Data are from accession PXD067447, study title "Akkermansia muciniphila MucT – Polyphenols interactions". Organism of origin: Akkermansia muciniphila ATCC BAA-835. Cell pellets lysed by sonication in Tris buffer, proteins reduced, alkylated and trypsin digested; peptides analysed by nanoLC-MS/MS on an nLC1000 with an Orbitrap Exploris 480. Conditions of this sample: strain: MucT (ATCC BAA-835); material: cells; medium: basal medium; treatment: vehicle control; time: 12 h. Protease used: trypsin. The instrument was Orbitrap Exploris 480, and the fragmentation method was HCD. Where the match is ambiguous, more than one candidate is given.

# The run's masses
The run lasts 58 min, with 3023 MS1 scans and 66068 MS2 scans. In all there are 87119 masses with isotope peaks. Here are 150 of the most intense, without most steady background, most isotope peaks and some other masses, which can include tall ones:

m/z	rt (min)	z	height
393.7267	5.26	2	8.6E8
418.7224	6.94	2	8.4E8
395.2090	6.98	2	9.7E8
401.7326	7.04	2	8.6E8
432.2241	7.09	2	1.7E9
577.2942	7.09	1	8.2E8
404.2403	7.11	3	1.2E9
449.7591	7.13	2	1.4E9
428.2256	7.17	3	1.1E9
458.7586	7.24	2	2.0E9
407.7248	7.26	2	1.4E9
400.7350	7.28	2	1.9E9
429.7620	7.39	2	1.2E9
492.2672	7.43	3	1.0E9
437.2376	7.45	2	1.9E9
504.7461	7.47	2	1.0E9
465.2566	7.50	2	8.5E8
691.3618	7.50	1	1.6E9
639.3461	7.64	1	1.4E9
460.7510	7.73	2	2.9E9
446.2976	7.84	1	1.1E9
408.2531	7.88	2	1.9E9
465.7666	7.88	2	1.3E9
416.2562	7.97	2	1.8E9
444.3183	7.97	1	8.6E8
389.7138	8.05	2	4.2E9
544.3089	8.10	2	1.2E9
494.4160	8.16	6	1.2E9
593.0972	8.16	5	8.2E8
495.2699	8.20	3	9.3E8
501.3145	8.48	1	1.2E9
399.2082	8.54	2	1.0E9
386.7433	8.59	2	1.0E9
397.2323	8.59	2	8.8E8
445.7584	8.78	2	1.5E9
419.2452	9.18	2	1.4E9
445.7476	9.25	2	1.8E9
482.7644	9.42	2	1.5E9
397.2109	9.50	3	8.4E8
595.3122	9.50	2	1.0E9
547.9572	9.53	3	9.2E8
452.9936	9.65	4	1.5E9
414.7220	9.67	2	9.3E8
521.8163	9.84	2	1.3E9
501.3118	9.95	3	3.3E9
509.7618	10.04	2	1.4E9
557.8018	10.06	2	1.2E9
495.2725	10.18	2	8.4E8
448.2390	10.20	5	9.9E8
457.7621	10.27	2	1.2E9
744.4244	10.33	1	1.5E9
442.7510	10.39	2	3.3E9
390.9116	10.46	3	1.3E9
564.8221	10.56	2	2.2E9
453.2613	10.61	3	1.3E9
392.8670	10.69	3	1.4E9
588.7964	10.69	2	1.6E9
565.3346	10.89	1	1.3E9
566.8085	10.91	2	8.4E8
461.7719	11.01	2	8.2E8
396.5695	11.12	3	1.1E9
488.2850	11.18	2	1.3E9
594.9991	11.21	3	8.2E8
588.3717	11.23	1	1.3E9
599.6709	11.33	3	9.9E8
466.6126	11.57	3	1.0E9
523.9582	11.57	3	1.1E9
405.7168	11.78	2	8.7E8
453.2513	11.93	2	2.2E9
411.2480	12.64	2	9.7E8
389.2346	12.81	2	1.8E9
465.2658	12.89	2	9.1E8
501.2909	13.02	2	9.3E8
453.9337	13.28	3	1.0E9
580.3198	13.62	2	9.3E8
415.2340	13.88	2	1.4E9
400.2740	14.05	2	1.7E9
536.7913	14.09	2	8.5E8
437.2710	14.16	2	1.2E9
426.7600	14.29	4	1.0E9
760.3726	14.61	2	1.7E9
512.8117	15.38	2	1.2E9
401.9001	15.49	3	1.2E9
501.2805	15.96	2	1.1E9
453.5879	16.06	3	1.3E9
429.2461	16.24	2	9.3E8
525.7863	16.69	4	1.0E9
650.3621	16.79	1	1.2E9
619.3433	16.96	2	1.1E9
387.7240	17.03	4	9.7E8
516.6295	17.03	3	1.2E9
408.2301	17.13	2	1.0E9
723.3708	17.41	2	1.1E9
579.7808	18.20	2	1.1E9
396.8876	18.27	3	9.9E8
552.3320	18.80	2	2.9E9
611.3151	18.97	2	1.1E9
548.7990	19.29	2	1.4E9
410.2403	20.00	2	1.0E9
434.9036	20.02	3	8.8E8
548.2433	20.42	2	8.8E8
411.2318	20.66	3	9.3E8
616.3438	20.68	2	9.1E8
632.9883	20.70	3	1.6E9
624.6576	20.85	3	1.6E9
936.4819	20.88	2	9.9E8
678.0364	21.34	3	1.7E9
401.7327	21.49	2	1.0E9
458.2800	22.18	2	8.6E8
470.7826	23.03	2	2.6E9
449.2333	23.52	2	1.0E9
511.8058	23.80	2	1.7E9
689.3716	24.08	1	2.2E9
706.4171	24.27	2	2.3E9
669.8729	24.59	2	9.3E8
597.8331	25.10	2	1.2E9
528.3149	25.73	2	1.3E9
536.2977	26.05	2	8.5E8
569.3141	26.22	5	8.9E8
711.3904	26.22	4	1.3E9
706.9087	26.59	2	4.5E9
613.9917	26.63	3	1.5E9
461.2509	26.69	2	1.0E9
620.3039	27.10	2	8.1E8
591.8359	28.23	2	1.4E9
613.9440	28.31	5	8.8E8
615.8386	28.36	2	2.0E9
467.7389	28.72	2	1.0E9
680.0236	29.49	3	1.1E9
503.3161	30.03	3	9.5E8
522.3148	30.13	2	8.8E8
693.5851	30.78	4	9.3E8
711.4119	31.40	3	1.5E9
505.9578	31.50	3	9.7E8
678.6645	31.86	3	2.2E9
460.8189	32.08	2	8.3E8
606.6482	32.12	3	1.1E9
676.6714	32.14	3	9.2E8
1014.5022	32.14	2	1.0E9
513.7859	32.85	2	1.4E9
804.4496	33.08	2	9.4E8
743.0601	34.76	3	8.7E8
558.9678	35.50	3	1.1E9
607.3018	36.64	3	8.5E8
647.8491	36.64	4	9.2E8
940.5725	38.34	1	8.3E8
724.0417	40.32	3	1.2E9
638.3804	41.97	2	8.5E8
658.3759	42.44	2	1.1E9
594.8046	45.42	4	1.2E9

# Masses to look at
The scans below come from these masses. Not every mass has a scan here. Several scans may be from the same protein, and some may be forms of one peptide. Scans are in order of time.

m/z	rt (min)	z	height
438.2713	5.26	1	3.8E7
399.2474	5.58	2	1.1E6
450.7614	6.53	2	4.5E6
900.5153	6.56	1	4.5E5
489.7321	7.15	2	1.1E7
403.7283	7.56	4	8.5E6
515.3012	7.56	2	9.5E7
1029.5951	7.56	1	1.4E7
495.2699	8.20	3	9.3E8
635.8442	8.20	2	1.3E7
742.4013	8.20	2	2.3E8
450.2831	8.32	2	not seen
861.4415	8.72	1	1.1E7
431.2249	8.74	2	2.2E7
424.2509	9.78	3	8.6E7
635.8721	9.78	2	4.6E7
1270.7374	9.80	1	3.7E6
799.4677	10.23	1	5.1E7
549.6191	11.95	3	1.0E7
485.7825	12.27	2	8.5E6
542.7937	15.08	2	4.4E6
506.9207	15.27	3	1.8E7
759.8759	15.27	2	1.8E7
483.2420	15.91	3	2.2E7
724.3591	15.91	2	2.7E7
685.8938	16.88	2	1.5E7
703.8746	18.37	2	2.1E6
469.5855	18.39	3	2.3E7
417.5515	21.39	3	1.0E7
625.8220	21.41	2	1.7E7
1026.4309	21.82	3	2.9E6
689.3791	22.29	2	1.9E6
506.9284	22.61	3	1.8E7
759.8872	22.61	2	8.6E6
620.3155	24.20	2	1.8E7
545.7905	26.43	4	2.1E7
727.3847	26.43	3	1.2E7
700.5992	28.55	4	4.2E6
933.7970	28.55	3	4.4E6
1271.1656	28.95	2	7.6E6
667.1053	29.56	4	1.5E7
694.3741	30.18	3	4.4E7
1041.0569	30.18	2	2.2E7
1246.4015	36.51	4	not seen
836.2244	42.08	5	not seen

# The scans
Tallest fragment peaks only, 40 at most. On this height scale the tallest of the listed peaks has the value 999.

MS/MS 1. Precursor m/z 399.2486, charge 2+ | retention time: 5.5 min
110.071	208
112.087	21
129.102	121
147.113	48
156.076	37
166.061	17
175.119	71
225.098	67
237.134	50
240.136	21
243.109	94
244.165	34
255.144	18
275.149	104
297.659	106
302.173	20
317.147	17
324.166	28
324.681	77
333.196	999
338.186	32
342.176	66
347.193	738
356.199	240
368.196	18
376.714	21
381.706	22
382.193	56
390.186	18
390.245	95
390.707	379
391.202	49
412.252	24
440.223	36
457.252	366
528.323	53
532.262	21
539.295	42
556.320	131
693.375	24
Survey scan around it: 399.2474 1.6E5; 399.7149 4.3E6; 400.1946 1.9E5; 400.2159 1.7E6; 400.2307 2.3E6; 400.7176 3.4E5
Best match: EKKPAPK, probability 90%
Protein: Molecular chaperone DnaK (CXT95_01490, A0AAX0WNB7)
Annotated peaks:
y1-H2O	129.102
y1	147.113
b2-H2O	240.136
y2	244.165
parent-H2O^2	390.245
y4	412.252

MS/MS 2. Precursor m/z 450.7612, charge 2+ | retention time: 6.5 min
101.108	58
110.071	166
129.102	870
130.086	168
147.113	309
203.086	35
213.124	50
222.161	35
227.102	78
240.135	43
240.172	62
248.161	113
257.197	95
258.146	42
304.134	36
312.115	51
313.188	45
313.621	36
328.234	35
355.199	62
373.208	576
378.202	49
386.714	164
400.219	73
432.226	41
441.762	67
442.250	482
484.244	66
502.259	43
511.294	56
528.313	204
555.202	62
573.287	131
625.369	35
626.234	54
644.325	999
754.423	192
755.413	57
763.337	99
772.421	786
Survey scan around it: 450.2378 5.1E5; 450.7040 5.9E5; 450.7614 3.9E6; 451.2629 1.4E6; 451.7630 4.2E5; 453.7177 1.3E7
Best match: KKAAEPEK, probability 99%
Protein: Molecular chaperone DnaK (CXT95_01490, A0AAX0WNB7)
Annotated peaks:
a1	101.108
y1-H2O	129.102
y1-NH3	130.086
y1	147.113
int(EP)	227.102
b2-NH3	240.172
b2	257.197
y2-H2O	258.146
b6^2	313.188
b3	328.234
y3-H2O	355.199
y3	373.208
y7-NH3^2	378.202
y7^2	386.714
int(KAAE)	400.219
parent-NH3^2	442.250
y4-H2O	484.244
b5	528.313
y5	573.287
b6	625.369
y6	644.325
y7	772.421

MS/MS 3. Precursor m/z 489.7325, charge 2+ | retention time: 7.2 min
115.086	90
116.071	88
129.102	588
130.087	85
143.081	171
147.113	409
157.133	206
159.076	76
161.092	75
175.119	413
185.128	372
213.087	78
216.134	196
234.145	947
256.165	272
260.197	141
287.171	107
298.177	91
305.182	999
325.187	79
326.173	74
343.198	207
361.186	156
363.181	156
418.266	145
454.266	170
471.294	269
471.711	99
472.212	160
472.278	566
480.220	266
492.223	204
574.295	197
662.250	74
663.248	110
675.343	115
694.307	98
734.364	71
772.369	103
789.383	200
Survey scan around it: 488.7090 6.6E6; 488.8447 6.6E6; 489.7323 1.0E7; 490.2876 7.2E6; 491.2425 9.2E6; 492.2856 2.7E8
Best match: AAAAAAEM(ox)EK, probability 90%
Protein: Molecular chaperone DnaK (CXT95_01490, A0AAX0WNB7)
Annotated peaks:
a2	115.086
y1-H2O	129.102
y1-NH3	130.087
b2	143.081
y1	147.113
y6	694.307

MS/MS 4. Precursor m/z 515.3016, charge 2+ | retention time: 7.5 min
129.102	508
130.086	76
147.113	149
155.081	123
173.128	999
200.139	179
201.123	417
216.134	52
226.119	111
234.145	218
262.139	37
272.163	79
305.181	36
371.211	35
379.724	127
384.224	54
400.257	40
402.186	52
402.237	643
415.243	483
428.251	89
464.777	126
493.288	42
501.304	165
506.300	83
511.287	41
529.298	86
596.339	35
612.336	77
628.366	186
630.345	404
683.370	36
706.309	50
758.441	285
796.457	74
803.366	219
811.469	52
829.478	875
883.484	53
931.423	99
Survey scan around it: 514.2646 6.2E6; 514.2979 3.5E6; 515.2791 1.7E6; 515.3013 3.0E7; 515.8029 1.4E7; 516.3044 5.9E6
Best match: TVAKEVPASK, probability 99%
Protein: Molecular chaperone DnaK (CXT95_01490, A0AAX0WNB7)
Annotated peaks:
y1-H2O	129.102
y1-NH3	130.086
y1	147.113
a2	173.128
int(AK)	200.139
b2	201.123
y2-H2O	216.134
y2	234.145
b3	272.163
y3	305.181
y7-NH3^2	371.211
y7^2	379.724
y4-H2O	384.224
b4	400.257
y4	402.237
y8^2	415.243
int(VAKE)	428.251
y9^2	464.777
y5	501.304
parent-H2O^2	506.300
b5-H2O	511.287
b5	529.298
y6-H2O	612.336
b6	628.366
y6	630.345
y7	758.441
b8	796.457
y8-H2O	811.469
y8	829.478
b9	883.484

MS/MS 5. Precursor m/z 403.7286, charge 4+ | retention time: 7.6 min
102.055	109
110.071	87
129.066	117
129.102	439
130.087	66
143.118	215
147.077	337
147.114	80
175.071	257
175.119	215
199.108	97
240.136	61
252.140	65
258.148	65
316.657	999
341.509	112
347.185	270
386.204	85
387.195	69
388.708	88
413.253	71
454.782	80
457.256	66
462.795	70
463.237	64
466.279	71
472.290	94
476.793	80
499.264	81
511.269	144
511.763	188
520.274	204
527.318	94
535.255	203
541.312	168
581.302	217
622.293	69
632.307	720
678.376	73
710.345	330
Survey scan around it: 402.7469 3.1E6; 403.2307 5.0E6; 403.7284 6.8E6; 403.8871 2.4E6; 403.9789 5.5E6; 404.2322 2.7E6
Best match: KAAAAAAEMEKKPAPK, probability 60%
Protein: Molecular chaperone DnaK (CXT95_01490, A0AAX0WNB7), if the peptide is right
Annotated peaks:
Imm-E	102.055
y1-H2O	129.102
y1-NH3	130.087
y1	147.114
b5	413.253
b6-H2O	466.279
y9-H2O^2	520.274

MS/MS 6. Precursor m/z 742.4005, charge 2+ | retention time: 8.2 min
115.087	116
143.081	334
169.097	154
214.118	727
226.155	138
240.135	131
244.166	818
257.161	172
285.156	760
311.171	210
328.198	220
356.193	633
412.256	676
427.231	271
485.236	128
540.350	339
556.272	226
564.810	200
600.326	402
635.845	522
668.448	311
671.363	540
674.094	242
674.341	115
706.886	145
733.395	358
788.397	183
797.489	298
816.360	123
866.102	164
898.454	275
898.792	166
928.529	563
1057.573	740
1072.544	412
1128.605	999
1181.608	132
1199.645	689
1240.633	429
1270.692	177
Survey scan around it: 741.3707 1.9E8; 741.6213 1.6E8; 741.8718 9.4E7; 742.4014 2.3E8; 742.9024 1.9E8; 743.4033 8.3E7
Best match: AAAAAAEMEKKPAPK, probability 99%
Protein: Molecular chaperone DnaK (CXT95_01490, A0AAX0WNB7)
Annotated peaks:
a2	115.087
b2	143.081
int(PA)	169.097
b3	214.118
y2-H2O	226.155
y2	244.166
a4	257.161
b4	285.156
a5	328.198
b5	356.193
y4	412.256
b6	427.231
y5	540.350
b7	556.272
y10^2	564.810
y11^2	600.326
y12^2	635.845
y6	668.448
y13^2	671.363
y14^2	706.886
parent-H2O^2	733.395
y7	797.489
b9	816.360
y8	928.529
y9	1057.573
b11	1072.544
y10	1128.605
y11	1199.645
b13	1240.633
y12	1270.692

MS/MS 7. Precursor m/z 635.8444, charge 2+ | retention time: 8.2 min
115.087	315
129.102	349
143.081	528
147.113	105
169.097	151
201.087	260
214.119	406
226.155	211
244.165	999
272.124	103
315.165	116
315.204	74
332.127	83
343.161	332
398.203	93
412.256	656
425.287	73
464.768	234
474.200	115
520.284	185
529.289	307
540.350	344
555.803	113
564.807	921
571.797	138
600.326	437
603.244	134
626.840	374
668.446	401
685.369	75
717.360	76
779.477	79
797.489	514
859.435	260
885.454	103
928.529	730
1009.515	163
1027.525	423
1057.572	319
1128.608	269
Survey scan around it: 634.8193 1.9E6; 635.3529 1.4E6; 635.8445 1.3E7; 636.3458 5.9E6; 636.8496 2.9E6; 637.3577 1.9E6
Compared with scan 6, the neutral mass is about 213.11 Da lighter. The two peak together, so the shorter may have broken off the longer in the ion source. Recurring here: that scan's y5, y6, y7, y8, y9, y10, y10^2 and y11^2. Shifted by that mass, divided by the ion's charge: scan 6's b7 to 343.161 (b4 here), b9 to 603.244 (b6 here), b11 to 859.435 (b8 here), b13 to 1027.525 (b10 here), y12^2 to 529.289 (y9^2 here).
Best match: AAAEMEKKPAPK, probability 99%
Protein: Molecular chaperone DnaK (CXT95_01490, A0AAX0WNB7)
Annotated peaks:
a2	115.087
y1-H2O	129.102
b2	143.081
y1	147.113
int(PA)	169.097
int(AE)	201.087
b3	214.119
y2-H2O	226.155
y2	244.165
int(AAE)	272.124
a4	315.165
y3	315.204
int(AEM)	332.127
b4	343.161
y4	412.256
int(KKPA)	425.287
y8^2	464.768
b5	474.200
y9-H2O^2	520.284
y9^2	529.289
y5	540.350
y10-H2O^2	555.803
y10^2	564.807
y11^2	600.326
b6	603.244
parent-H2O^2	626.840
y6	668.446
y7-H2O	779.477
y7	797.489
b8	859.435
y8	928.529
b10-H2O	1009.515
b10	1027.525
y9	1057.572
y10	1128.608

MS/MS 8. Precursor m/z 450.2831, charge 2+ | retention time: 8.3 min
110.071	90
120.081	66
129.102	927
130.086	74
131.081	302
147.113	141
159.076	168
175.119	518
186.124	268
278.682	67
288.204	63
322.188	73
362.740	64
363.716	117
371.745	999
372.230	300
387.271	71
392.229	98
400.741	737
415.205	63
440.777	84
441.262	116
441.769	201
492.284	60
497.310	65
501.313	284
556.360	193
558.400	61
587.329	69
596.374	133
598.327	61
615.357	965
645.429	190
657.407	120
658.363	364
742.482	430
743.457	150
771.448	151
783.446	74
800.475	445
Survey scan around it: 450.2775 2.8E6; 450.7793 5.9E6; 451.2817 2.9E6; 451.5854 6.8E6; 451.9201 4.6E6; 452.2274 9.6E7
Best match: KNKPTRR, probability 60%
Protein: Site-specific integrase (CXT95_08975, A0AAX0WJH4), if the peptide is right
Annotated peaks:
y1	175.119
parent-NH3^2	441.769
y5	657.407
y6	771.448
Another precursor seems to contribute: VGKNNVLR, 2+, precursor 450.28. Ions: y2 288.204, y3 387.271, y4 501.313, y5 615.357, y6 743.457, y7 800.475

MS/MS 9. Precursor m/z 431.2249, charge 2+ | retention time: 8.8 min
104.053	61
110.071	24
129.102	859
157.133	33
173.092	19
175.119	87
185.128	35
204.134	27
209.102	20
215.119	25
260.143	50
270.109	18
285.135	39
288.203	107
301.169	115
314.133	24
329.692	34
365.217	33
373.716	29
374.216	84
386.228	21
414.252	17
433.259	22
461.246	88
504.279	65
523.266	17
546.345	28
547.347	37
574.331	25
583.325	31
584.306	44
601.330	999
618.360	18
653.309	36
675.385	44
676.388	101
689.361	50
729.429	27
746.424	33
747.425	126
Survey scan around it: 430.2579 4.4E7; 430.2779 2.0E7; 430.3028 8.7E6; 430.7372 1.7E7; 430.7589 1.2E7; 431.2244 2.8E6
Best match: ATDIGGATR, probability 90%
Protein: Acyl-[acyl-carrier-protein]--UDP-N-acetylglucosamine O-acyltransferase (lpxA, B2ULY0)
Annotated peaks:
b2	173.092
y1	175.119
b3-H2O	270.109
y5	461.246
y6	574.331
y7	689.361

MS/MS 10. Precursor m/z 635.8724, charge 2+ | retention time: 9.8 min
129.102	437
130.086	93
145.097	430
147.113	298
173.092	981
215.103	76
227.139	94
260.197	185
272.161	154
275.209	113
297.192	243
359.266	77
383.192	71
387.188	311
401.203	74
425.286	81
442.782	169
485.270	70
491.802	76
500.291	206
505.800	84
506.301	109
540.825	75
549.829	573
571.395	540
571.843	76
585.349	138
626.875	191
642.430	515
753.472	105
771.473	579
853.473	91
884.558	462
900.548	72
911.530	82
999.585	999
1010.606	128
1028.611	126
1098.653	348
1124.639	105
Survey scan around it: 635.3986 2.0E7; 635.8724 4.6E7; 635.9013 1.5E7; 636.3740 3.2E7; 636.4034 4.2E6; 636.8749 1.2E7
Best match: TAVDLEAPAKKK, probability 99%
Protein: Molecular chaperone DnaK (CXT95_01490, A0AAX0WNB7)
Annotated peaks:
y1-H2O	129.102
y1-NH3	130.086
a2	145.097
y1	147.113
b2	173.092
int(VD)	215.103
b3	272.161
y2	275.209
int(PAK)	297.192
b4	387.188
int(PAKK)	425.286
y8^2	442.782
y9^2	500.291
y10-H2O^2	540.825
y10^2	549.829
y5	571.395
y11^2	585.349
y6	642.430
y7	771.473
y8	884.558
y9	999.585
y10	1098.653
b11	1124.639
Another precursor seems to contribute: KIQDKQAVVLK, 2+, precursor 635.40. Ions: y2 260.197, y3 359.266, b4 485.270, y8 900.548, b8 911.530, b9 1010.606, y9 1028.611

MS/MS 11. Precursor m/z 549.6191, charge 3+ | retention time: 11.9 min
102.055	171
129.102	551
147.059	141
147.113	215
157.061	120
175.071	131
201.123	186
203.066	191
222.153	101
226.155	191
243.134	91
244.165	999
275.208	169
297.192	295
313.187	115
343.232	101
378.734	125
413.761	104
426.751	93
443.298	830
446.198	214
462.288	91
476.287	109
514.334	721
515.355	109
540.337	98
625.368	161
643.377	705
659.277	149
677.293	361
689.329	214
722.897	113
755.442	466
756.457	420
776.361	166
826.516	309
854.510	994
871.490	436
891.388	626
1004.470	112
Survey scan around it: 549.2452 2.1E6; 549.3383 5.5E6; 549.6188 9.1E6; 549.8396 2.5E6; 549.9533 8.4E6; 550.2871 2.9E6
Best match: SDC(pam)KTAVDLEAPAKK, probability 70%
Protein: Molecular chaperone DnaK (CXT95_01490, A0AAX0WNB7), if the peptide is right
Annotated peaks:
Imm-E	102.055
y1-H2O	129.102
y1	147.113
a2	175.071
b2	203.066
y4^2	222.153
int(LE)	243.134
y2	275.208
int(PAK)	297.192
y6-H2O^2	313.187
y7^2	378.734
y4	443.298
b8^2	446.198
y5	514.334
y6-H2O	625.368
y6	643.377
b6-H2O	659.277
b6	677.293
y13^2	722.897
y7	756.457
b7	776.361
y8	871.490
b8	891.388
b9	1004.470

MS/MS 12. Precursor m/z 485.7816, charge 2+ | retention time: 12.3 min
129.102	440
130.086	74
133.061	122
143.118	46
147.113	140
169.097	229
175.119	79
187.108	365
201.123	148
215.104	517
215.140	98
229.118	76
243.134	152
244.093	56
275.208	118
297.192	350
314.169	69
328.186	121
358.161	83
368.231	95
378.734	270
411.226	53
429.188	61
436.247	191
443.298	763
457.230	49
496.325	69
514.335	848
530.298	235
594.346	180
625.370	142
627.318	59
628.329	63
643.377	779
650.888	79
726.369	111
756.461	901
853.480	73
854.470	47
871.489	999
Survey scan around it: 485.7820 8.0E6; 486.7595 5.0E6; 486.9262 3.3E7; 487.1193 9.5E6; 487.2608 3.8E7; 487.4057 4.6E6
Best match: VDLEAPAKK, probability 99%
Protein: Molecular chaperone DnaK (CXT95_01490, A0AAX0WNB7)
Annotated peaks:
y1-H2O	129.102
y1-NH3	130.086
y1	147.113
int(AP)	169.097
a2	187.108
int(DL-CO)	201.123
b2	215.104
int(LE-CO)	215.140
int(DL)	229.118
int(LE)	243.134
y2	275.208
int(PAK)	297.192
int(LEA)	314.169
b3	328.186
int(DLE)	358.161
int(APAK)	368.231
y7^2	378.734
int(LEAP)	411.226
y8^2	436.247
y4	443.298
b4	457.230
y5	514.335
y6-H2O	625.370
y6	643.377
y7	756.461
y8-H2O	853.480
y8-NH3	854.470
y8	871.489

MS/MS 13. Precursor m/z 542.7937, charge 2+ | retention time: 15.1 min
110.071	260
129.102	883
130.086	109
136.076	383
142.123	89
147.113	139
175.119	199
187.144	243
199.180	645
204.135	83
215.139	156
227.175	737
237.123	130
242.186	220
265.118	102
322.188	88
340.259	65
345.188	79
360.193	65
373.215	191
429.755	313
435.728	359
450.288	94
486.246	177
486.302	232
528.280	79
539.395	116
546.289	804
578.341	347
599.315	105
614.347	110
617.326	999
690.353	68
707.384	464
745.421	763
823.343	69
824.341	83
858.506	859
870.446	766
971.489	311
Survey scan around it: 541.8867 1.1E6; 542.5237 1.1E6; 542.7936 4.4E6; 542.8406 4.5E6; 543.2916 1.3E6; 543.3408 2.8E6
Best match: LTYEQKFR, probability 99%
Protein: Uracil-DNA glycosylase superfamily (Amuc_0613, B2UPH3)
Annotated peaks:
Imm-Y	136.076
y1	175.119
a2	187.144
b2	215.139
y2	322.188
y5-H2O^2	345.188
b3-H2O	360.193
y6^2	435.728
y4	578.341
y5-NH3	690.353
y5	707.384
y6	870.446
y7	971.489

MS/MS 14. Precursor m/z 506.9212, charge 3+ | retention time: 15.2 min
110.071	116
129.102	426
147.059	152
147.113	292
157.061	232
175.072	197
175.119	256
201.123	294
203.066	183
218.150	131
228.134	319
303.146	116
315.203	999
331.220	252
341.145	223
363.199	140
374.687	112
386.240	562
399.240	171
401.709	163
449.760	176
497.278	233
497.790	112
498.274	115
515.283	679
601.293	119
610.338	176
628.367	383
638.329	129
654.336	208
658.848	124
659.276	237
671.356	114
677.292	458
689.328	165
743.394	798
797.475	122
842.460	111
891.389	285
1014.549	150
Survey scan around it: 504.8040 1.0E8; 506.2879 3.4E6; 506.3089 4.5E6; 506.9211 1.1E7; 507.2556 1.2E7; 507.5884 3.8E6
Best match: SDC(pam)KTAVDLEAPAK, probability 75%
Protein: Molecular chaperone DnaK (CXT95_01490, A0AAX0WNB7), if the peptide is right
Annotated peaks:
y1-H2O	129.102
y1	147.113
a2	175.072
y2-NH3	201.123
b2	203.066
y2	218.150
int(C(pam)K)	303.146
y3	315.203
y7-H2O^2	363.199
y4	386.240
y5	515.283
y6	628.367
y12^2	658.848
b6-H2O	659.276
b6	677.292
y7	743.394
y8	842.460
b8	891.389
y10	1014.549

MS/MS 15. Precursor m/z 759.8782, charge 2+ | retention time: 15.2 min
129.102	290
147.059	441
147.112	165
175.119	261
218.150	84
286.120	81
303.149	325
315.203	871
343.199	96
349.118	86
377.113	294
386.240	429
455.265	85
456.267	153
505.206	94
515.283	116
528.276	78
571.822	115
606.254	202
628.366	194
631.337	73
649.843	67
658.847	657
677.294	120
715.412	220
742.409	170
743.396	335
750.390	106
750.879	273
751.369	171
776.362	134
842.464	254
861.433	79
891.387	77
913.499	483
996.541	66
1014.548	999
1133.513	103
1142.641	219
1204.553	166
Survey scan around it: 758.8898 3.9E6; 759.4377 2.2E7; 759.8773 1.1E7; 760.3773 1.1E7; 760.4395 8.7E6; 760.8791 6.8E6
Best match: SDC(pam)KTAVDLEAPAK, probability 90%
Protein: Molecular chaperone DnaK (CXT95_01490, A0AAX0WNB7)
Annotated peaks:
y1-H2O	129.102
y1	147.112
y2	218.150
int(C(pam)K)	303.149
y3	315.203
a3	349.118
b3	377.113
y4	386.240
b4	505.206
y5	515.283
y11^2	571.822
b5	606.254
y6	628.366
y12-H2O^2	649.843
y12^2	658.847
b6	677.294
y7	743.396
parent-H2O^2	750.879
parent-NH3^2	751.369
b7	776.362
y8	842.464
b8	891.387
y9	913.499
y10-H2O	996.541
y10	1014.548
b10	1133.513
y11	1142.641
b11	1204.553

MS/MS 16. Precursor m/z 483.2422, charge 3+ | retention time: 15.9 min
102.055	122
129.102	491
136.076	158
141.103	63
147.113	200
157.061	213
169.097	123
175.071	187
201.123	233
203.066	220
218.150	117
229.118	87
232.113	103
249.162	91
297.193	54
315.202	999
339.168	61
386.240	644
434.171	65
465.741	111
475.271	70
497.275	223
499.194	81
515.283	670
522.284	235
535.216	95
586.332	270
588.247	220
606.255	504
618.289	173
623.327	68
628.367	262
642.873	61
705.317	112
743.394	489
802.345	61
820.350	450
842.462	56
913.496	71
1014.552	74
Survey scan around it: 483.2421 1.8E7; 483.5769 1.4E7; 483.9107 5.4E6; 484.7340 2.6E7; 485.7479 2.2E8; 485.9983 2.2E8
Relative to scan 15, this peptide measures about 71.04 Da lighter. Shared peaks include that scan's y3, y4, y5, y6, y7, y8, y9 and y10. Shifted by that mass, divided by the ion's charge: scan 15's b4 to 434.171, b5 to 535.216, b6 to 606.255, b8 to 820.350, y12^2 to 623.327.
Best match: SDCKTAVDLEAPAK, probability 99%
Protein: Molecular chaperone DnaK (CXT95_01490, A0AAX0WNB7)
Annotated peaks:
Imm-E	102.055
y1-H2O	129.102
int(AP-CO)	141.103
y1	147.113
int(AP)	169.097
a2	175.071
y2-NH3	201.123
b2	203.066
y2	218.150
int(DL)	229.118
int(CK)	232.113
y3-H2O	297.193
y3	315.202
y4	386.240
b4	434.171
y5-H2O	497.275
y5	515.283
b5	535.216
b6-H2O	588.247
b6	606.255
y12^2	623.327
y6	628.367
y7	743.394
b8-H2O	802.345
b8	820.350
y8	842.462
y9	913.496
y10	1014.552

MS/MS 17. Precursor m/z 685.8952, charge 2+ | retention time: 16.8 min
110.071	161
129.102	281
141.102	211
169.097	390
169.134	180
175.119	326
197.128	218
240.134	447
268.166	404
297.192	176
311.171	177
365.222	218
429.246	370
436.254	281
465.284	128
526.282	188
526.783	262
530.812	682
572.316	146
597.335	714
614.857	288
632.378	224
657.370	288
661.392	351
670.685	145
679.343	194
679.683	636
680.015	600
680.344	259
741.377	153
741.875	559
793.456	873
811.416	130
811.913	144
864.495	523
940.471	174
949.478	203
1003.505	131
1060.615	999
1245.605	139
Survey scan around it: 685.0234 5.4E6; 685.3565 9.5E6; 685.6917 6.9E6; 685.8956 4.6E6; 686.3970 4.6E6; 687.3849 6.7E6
Best match: AAPAPVAPVPAPAKN, probability 99%
Protein: Molecular chaperone DnaK (CXT95_01490, A0AAX0WNB7)
Annotated peaks:
int(AP-CO)	141.102
int(AP)	169.097
int(PV-CO)	169.134
int(PV)	197.128
b3	240.134
int(APV)	268.166
int(PAK)	297.192
b4	311.171
int(PAPV)	365.222
y4	429.246
int(PAPVA)	436.254
int(PAPAK)	465.284
y11^2	530.812
y6	597.335
y13^2	614.857
b8-H2O	657.370
y8	793.456
y9	864.495
y11	1060.615

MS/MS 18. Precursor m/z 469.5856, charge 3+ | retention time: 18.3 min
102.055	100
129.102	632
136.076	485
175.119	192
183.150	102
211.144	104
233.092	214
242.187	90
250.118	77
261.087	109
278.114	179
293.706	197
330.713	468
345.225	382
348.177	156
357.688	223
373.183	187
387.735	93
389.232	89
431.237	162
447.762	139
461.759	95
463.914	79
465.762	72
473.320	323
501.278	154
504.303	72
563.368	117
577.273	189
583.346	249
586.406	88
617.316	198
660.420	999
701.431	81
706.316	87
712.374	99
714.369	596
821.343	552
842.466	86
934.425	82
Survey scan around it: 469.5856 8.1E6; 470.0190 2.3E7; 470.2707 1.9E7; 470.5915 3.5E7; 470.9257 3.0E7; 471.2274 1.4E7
Best match: RGFSEEDLKAVR, probability 99%
Protein: Acyl-[acyl-carrier-protein]--UDP-N-acetylglucosamine O-acyltransferase (lpxA, B2ULY0)
Annotated peaks:
Imm-E	102.055
y1	175.119
y5^2	293.706
y3	345.225
parent-NH3^3	463.914
y4	473.320
b5	577.273
y5	586.406
y6	701.431
b6	706.316
b7	821.343
b8	934.425
Another precursor seems to contribute: RTDKPNPLLKPWQQR, 4+, precursor 470.02. Ions: b3 373.183, y3 431.237, b4 501.278, y4 617.316, b6 712.374, y5 714.369, y6 842.466

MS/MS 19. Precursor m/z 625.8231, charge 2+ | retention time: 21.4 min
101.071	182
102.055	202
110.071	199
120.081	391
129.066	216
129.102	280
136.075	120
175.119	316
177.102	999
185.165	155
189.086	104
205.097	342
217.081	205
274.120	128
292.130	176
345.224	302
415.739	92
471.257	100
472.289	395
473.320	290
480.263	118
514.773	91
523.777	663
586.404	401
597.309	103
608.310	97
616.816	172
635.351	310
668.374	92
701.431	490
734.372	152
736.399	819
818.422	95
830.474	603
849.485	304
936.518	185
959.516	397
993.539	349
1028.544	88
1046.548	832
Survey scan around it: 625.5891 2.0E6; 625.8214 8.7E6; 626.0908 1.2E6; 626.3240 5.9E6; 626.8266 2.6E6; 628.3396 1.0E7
Against scan 18, the neutral mass is about 156.10 Da lighter. Recurring here: that scan's y1, y3, y4, y5 and y6.
Best match: GFSEEDLKAVR, probability 99%
Protein: Acyl-[acyl-carrier-protein]--UDP-N-acetylglucosamine O-acyltransferase (lpxA, B2ULY0)
Annotated peaks:
Imm-E	102.055
Imm-F	120.081
y1	175.119
a2	177.102
int(SE-CO)	189.086
b2	205.097
int(SE)	217.081
b3-H2O	274.120
b3	292.130
y3	345.224
y7^2	415.739
y8-H2O^2	471.257
y4	473.320
y8^2	480.263
y9-H2O^2	514.773
y9^2	523.777
y5	586.404
y10^2	597.309
parent-H2O^2	616.816
y6	701.431
y7	830.474
y8	959.516
y9-H2O	1028.544
y9	1046.548

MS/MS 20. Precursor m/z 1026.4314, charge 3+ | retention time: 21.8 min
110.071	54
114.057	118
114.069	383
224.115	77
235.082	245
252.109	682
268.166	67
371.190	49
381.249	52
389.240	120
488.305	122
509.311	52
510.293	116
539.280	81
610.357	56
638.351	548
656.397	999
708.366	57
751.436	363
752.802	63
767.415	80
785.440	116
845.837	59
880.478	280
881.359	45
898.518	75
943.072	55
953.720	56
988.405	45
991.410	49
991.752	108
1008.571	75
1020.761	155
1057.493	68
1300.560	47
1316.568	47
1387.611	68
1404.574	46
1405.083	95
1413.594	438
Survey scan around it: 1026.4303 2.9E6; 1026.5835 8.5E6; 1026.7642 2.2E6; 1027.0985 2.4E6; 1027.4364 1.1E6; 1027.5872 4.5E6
Best match: NHPEGSEASGSGEHQADAGSDAYDRDFALS, probability 60%
Protein: Molecular chaperone DnaK (CXT95_01490, A0AAX0WNB7), if the peptide is right
Annotated peaks:
Imm-H	110.071
a2	224.115
b2-NH3	235.082
b2	252.109
y6	708.366
b15^2	752.802
b17^2	845.837
b18^2	881.359
parent-NH3^3	1020.761
y9	1057.493
y12	1316.568
y13	1387.611
y28-H2O^2	1404.574
y28-NH3^2	1405.083
y28^2	1413.594

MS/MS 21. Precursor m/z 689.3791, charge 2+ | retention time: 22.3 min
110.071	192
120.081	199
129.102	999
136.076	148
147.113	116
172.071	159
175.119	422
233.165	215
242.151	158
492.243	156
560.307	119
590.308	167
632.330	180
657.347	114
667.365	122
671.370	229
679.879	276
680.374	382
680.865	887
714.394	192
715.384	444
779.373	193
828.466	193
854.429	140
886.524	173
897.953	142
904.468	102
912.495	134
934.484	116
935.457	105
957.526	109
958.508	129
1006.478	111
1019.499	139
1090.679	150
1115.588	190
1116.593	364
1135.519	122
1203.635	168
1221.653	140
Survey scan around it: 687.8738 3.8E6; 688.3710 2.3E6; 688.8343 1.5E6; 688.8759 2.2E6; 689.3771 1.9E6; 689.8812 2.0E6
Best match: RIIQFVETSER, probability 90%
Protein: Acyl-[acyl-carrier-protein]--UDP-N-acetylglucosamine O-acyltransferase (lpxA, B2ULY0)
Annotated peaks:
Imm-F	120.081
y1	175.119
y4	492.243
parent-H2O^2	680.374
parent-NH3^2	680.865
b7	886.524
b10	1203.635
y10	1221.653

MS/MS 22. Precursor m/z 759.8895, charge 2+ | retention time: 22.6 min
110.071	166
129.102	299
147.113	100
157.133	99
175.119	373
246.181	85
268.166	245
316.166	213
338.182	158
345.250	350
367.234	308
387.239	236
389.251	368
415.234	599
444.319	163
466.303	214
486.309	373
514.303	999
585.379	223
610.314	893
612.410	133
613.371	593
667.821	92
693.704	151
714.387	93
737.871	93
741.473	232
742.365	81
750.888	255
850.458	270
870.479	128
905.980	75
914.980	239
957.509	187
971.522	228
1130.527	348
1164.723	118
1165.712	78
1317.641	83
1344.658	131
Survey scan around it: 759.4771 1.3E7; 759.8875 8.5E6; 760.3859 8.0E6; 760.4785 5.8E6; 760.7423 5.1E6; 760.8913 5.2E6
Best match: ALDNMSGVARDTLR, probability 90%
Protein: Molecular chaperone DnaK (CXT95_01490, A0AAX0WNB7)
Annotated peaks:
a2	157.133
y1	175.119
y3	389.251
y11^2	610.314
y6-NH3	714.387
parent-H2O^2	750.888
y8-NH3	870.479
y9-NH3	957.509
b11	1130.527
b13	1344.658

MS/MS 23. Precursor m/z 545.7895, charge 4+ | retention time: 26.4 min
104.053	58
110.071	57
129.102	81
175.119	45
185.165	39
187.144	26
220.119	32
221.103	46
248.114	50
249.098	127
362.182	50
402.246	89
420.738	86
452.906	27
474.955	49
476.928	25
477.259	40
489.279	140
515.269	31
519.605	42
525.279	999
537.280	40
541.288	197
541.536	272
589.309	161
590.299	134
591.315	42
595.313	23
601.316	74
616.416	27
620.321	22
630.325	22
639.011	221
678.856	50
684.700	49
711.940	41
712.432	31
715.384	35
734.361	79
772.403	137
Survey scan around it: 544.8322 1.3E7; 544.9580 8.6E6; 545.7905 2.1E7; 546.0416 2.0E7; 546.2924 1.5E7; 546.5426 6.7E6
Best match: QHLLDLRDRALDNMSGVAR, probability 99%
Protein: Molecular chaperone DnaK (CXT95_01490, A0AAX0WNB7)
Annotated peaks:
Imm-M	104.053
Imm-H	110.071
y1	175.119
b2-H2O	248.114
b2-NH3	249.098
b3-NH3	362.182
y4	402.246
y5	489.279
y14^3	525.279
parent-H2O^4	541.288
parent-NH3^4	541.536
b5-H2O	589.309
b5-NH3	590.299
y11^2	595.313
y16^3	601.316
y6	620.321
y17^3	639.011
y18^3	684.700
b12-NH3^2	715.384
y7	734.361
b13-NH3^2	772.403

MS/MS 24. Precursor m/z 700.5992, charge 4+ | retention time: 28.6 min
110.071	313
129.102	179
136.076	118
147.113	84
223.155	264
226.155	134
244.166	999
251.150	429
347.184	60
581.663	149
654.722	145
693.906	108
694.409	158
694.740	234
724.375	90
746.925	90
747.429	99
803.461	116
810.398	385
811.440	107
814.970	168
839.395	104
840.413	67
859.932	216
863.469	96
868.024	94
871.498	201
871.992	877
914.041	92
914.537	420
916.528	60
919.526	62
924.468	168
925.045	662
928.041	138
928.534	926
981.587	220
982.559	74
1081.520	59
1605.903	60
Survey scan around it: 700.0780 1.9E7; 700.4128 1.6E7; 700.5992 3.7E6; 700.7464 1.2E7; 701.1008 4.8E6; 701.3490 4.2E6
Best match: YKGEPTYLEVGDNNVFRENATINR, probability 90%
Protein: Acyl-[acyl-carrier-protein]--UDP-N-acetylglucosamine O-acyltransferase (lpxA, B2ULY0)
Annotated peaks:
Imm-Y	136.076
y12^2	724.375
y14^2	810.398
b7	839.395
y15^2	859.932
b9	1081.520

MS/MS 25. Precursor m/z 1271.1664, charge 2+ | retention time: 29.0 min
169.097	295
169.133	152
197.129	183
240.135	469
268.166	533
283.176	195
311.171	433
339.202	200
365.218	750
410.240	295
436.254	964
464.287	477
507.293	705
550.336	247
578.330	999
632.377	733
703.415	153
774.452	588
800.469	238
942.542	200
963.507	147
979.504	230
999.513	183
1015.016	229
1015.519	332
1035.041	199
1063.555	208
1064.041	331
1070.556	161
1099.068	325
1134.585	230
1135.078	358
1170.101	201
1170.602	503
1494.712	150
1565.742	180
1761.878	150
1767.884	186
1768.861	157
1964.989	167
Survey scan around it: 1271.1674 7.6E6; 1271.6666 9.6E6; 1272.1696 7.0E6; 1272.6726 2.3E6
Against scan 17, the neutral mass is about 1170.54 Da heavier. Recurring here: that scan's b3 and b4. Moved by the same mass: that scan's y6 to 1767.884 (y17 here).
Best match: AAPAPVAPVPAPAKNELTDEQAEAIA, probability 90%
Protein: Molecular chaperone DnaK (CXT95_01490, A0AAX0WNB7)
Annotated peaks:
b3	240.135
int(APV)	268.166
a4	283.176
b4	311.171
int(APVA)	339.202
int(PAPV)	365.218
int(PAPVA)	436.254
int(PVAPV)	464.287
b6	507.293
a7	550.336
b7	578.330
b9	774.452
b11	942.542
b23^2	1134.585
b23^2+i	1135.078
b24^2	1170.101
b24^2+i	1170.602
y17	1767.884

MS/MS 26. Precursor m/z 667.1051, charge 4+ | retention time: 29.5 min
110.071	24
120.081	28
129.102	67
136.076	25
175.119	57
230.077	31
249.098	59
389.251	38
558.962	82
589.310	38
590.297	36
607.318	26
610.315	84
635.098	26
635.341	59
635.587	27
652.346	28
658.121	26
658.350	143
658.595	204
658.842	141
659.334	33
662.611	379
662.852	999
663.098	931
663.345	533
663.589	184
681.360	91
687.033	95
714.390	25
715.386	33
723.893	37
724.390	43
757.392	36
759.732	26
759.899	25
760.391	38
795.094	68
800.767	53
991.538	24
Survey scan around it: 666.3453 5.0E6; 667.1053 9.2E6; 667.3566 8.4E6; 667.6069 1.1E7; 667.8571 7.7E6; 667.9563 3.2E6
Relative to scan 23, the neutral mass is about 485.26 Da heavier. Recurring here: that scan's y1. Shifted by that mass, divided by the ion's charge: that scan's y14^3 to 687.033 (y18^3 here), y17^3 to 800.767 (y21^3 here).
Best match: QHLLDLRDRALDNMSGVARDTLR, probability 90%
Protein: Molecular chaperone DnaK (CXT95_01490, A0AAX0WNB7)
Annotated peaks:
Imm-H	110.071
y1	175.119
int(DN)	230.077
b2-NH3	249.098
y3	389.251
y15^3	558.962
b5-H2O	589.310
b5-NH3	590.297
b5	607.318
y11^2	610.315
parent-H2O^4	662.611
parent-NH3^4	662.852
parent-NH3^4+i	663.098
parent-NH3^4+2i	663.345
y18^3	687.033
y6-NH3	714.390
b12-NH3^2	715.386
b12^2	723.893
b12^2+i	724.390
b20^3	759.732
y14^2	759.899
y21^3	800.767
b8	991.538

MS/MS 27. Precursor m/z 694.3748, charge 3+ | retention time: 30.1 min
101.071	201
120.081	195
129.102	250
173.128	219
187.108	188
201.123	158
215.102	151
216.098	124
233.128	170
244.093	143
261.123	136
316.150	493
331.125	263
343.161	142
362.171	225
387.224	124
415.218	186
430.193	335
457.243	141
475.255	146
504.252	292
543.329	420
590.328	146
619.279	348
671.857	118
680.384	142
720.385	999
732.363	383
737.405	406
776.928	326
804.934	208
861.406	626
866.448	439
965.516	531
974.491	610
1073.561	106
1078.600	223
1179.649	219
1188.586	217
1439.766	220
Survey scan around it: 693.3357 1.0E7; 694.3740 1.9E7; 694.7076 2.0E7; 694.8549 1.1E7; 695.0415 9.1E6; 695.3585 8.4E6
Best match: VSQDVLPYTIVEGHPAVTR, probability 99%
Protein: Acyl-[acyl-carrier-protein]--UDP-N-acetylglucosamine O-acyltransferase (lpxA, B2ULY0)
Annotated peaks:
Imm-Q	101.071
b2	187.108
int(DV)	215.102
int(SQ)	216.098
int(PY-CO)	233.128
int(QD)	244.093
int(PY)	261.123
int(SQD)	331.125
int(QDV)	343.161
int(PYT)	362.171
b4	430.193
int(LPYT)	475.255
y5	543.329
y11^2	590.328
y12^2	671.857
y6	680.384
y13^2	720.385
y7	737.405
y14^2	776.928
y8	866.448
y9	965.516
y10	1078.600
y11	1179.649
y13	1439.766
Another precursor seems to contribute: SLDVLEIDGASNR, 2+, precursor 694.85. Ions: b2 201.123, b3 316.150, b4 415.218, y5 504.252, y6 619.279, y7 732.363, y8 861.406, y9 974.491, y10 1073.561, y11 1188.586

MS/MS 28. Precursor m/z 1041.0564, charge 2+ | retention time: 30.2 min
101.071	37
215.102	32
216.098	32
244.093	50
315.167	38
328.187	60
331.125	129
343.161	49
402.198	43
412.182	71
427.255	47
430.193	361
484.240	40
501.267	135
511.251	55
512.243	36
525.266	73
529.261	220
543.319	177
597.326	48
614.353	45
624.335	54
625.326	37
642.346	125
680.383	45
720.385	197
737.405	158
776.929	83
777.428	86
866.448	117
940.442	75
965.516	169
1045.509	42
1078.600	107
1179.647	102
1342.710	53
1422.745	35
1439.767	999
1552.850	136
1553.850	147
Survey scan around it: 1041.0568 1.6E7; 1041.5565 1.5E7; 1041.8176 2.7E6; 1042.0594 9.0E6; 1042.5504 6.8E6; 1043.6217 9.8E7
Same neutral mass as scan 27, at another charge and at about the same time. The peaks in common include scan 27's y7, y8, y9, y10, y11, y13, y13^2 and y14^2.
Best match: VSQDVLPYTIVEGHPAVTR, probability 99%
Protein: Acyl-[acyl-carrier-protein]--UDP-N-acetylglucosamine O-acyltransferase (lpxA, B2ULY0)
Annotated peaks:
Imm-Q	101.071
int(DV)	215.102
int(SQ)	216.098
int(QD)	244.093
b3	315.167
int(DVL)	328.187
int(SQD)	331.125
int(QDV)	343.161
a4	402.198
b4-H2O	412.182
b4	430.193
a5	501.267
b5-H2O	511.251
b5	529.261
y5	543.319
a6	614.353
b6-H2O	624.335
b6	642.346
y6	680.383
y13^2	720.385
y7	737.405
y14^2	776.929
y14^2+i	777.428
y8	866.448
y9	965.516
y10	1078.600
y11	1179.647
y12	1342.710
y13-NH3	1422.745
y13	1439.767
y14	1552.850
y14+i	1553.850

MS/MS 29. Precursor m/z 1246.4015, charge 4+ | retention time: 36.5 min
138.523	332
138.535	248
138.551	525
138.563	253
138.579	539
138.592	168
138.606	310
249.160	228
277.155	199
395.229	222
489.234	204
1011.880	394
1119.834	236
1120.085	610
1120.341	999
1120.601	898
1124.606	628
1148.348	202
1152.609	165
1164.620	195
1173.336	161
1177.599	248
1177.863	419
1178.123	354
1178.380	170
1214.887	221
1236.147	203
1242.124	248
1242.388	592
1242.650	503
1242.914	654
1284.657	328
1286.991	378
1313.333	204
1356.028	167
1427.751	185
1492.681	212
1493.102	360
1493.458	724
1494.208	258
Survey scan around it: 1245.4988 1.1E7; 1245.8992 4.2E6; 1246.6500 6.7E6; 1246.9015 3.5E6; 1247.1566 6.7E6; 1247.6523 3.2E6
Best match: unassigned

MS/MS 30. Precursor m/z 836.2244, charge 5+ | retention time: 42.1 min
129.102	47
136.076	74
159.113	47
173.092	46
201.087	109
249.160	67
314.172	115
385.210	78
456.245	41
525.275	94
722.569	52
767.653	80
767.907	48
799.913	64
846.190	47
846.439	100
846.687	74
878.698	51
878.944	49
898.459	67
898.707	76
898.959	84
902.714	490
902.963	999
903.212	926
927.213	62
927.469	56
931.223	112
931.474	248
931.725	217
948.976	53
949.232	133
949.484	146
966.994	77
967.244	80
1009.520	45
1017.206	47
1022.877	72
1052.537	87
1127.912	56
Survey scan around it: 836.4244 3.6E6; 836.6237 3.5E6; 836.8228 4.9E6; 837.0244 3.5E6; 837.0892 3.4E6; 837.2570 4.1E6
Best match: AELAANPEWEPFVQMQRQHLLDLRDRALDNMSGVAR, probability 60%
Protein: Molecular chaperone DnaK (CXT95_01490, A0AAX0WNB7), if the peptide is right
Annotated peaks:
a2	173.092
b2	201.087
b3	314.172
b4	385.210
b5	456.245
y14^3	525.275
y17-NH3^2	949.484
y26^3	1022.877
y28^3	1127.912

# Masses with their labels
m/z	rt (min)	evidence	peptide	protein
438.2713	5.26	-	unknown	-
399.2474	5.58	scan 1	EKKPAPK	Molecular chaperone DnaK (A0AAX0WNB7)
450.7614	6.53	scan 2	KKAAEPEK	Molecular chaperone DnaK (A0AAX0WNB7)
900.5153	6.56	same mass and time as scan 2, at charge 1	KKAAEPEK	Molecular chaperone DnaK (A0AAX0WNB7)
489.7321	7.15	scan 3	AAAAAAEM(ox)EK	Molecular chaperone DnaK (A0AAX0WNB7)
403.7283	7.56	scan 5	KAAAAAAEMEKKPAPK (uncertain)	Molecular chaperone DnaK (A0AAX0WNB7), if the peptide is right
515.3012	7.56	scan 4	TVAKEVPASK	Molecular chaperone DnaK (A0AAX0WNB7)
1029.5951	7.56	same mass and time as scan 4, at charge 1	TVAKEVPASK	Molecular chaperone DnaK (A0AAX0WNB7)
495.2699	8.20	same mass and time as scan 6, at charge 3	AAAAAAEMEKKPAPK	Molecular chaperone DnaK (A0AAX0WNB7)
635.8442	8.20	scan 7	AAAEMEKKPAPK	Molecular chaperone DnaK (A0AAX0WNB7)
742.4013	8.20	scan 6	AAAAAAEMEKKPAPK	Molecular chaperone DnaK (A0AAX0WNB7)
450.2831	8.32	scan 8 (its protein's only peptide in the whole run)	KNKPTRR (uncertain)	Site-specific integrase (A0AAX0WJH4), if the peptide is right (rests on one peptide)
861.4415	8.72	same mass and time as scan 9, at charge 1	ATDIGGATR	lpxA
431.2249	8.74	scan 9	ATDIGGATR	lpxA
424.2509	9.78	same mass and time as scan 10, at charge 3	TAVDLEAPAKKK	Molecular chaperone DnaK (A0AAX0WNB7)
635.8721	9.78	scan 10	TAVDLEAPAKKK	Molecular chaperone DnaK (A0AAX0WNB7)
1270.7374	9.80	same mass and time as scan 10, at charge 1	TAVDLEAPAKKK	Molecular chaperone DnaK (A0AAX0WNB7)
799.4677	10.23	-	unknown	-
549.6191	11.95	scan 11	SDC(pam)KTAVDLEAPAKK (uncertain)	Molecular chaperone DnaK (A0AAX0WNB7), if the peptide is right
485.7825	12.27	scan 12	VDLEAPAKK	Molecular chaperone DnaK (A0AAX0WNB7)
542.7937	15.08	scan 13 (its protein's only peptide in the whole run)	LTYEQKFR	Uracil-DNA glycosylase superfamily (B2UPH3) (rests on one peptide)
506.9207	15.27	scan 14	SDC(pam)KTAVDLEAPAK (uncertain)	Molecular chaperone DnaK (A0AAX0WNB7), if the peptide is right
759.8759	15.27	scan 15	SDC(pam)KTAVDLEAPAK	Molecular chaperone DnaK (A0AAX0WNB7)
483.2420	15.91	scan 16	SDCKTAVDLEAPAK	Molecular chaperone DnaK (A0AAX0WNB7)
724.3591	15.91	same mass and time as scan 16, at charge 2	SDCKTAVDLEAPAK	Molecular chaperone DnaK (A0AAX0WNB7)
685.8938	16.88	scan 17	AAPAPVAPVPAPAKN	Molecular chaperone DnaK (A0AAX0WNB7)
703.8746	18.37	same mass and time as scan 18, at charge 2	RGFSEEDLKAVR	lpxA
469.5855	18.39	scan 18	RGFSEEDLKAVR	lpxA
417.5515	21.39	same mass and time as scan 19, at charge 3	GFSEEDLKAVR	lpxA
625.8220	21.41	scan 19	GFSEEDLKAVR	lpxA
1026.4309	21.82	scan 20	NHPEGSEASGSGEHQADAGSDAYDRDFALS (uncertain)	Molecular chaperone DnaK (A0AAX0WNB7), if the peptide is right
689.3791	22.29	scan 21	RIIQFVETSER	lpxA
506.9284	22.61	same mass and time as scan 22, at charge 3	ALDNMSGVARDTLR	Molecular chaperone DnaK (A0AAX0WNB7)
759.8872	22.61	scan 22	ALDNMSGVARDTLR	Molecular chaperone DnaK (A0AAX0WNB7)
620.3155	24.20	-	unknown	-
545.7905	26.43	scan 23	QHLLDLRDRALDNMSGVAR	Molecular chaperone DnaK (A0AAX0WNB7)
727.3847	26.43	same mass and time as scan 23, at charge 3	QHLLDLRDRALDNMSGVAR	Molecular chaperone DnaK (A0AAX0WNB7)
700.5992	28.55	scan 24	YKGEPTYLEVGDNNVFRENATINR	lpxA
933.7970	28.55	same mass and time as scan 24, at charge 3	YKGEPTYLEVGDNNVFRENATINR	lpxA
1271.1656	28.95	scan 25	AAPAPVAPVPAPAKNELTDEQAEAIA	Molecular chaperone DnaK (A0AAX0WNB7)
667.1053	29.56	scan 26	QHLLDLRDRALDNMSGVARDTLR	Molecular chaperone DnaK (A0AAX0WNB7)
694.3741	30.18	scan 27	VSQDVLPYTIVEGHPAVTR	lpxA
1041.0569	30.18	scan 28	VSQDVLPYTIVEGHPAVTR	lpxA
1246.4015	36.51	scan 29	unknown	-
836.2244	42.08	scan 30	AELAANPEWEPFVQMQRQHLLDLRDRALDNMSGVAR (uncertain)	Molecular chaperone DnaK (A0AAX0WNB7), if the peptide is right

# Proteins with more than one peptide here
- Scans 1, 2, 3, 4, 6, 7, 10, 12, 15, 16, 17, 22, 23, 25 and 26: 14 peptides of Molecular chaperone DnaK (CXT95_01490, A0AAX0WNB7). These scans cover residues 11-20, 27-42, 46-53, 61-75, 85-110 and 131-153 of its 274 residues. Scans 5, 11, 14, 20 and 30 may belong here too.
- Scans 9, 18, 19, 21, 24, 27 and 28: 6 peptides of Acyl-[acyl-carrier-protein]--UDP-N-acetylglucosamine O-acyltransferase (lpxA, B2ULY0). These scans cover residues 73-105, 172-190, 200-211 and 245-255 of its 259 residues.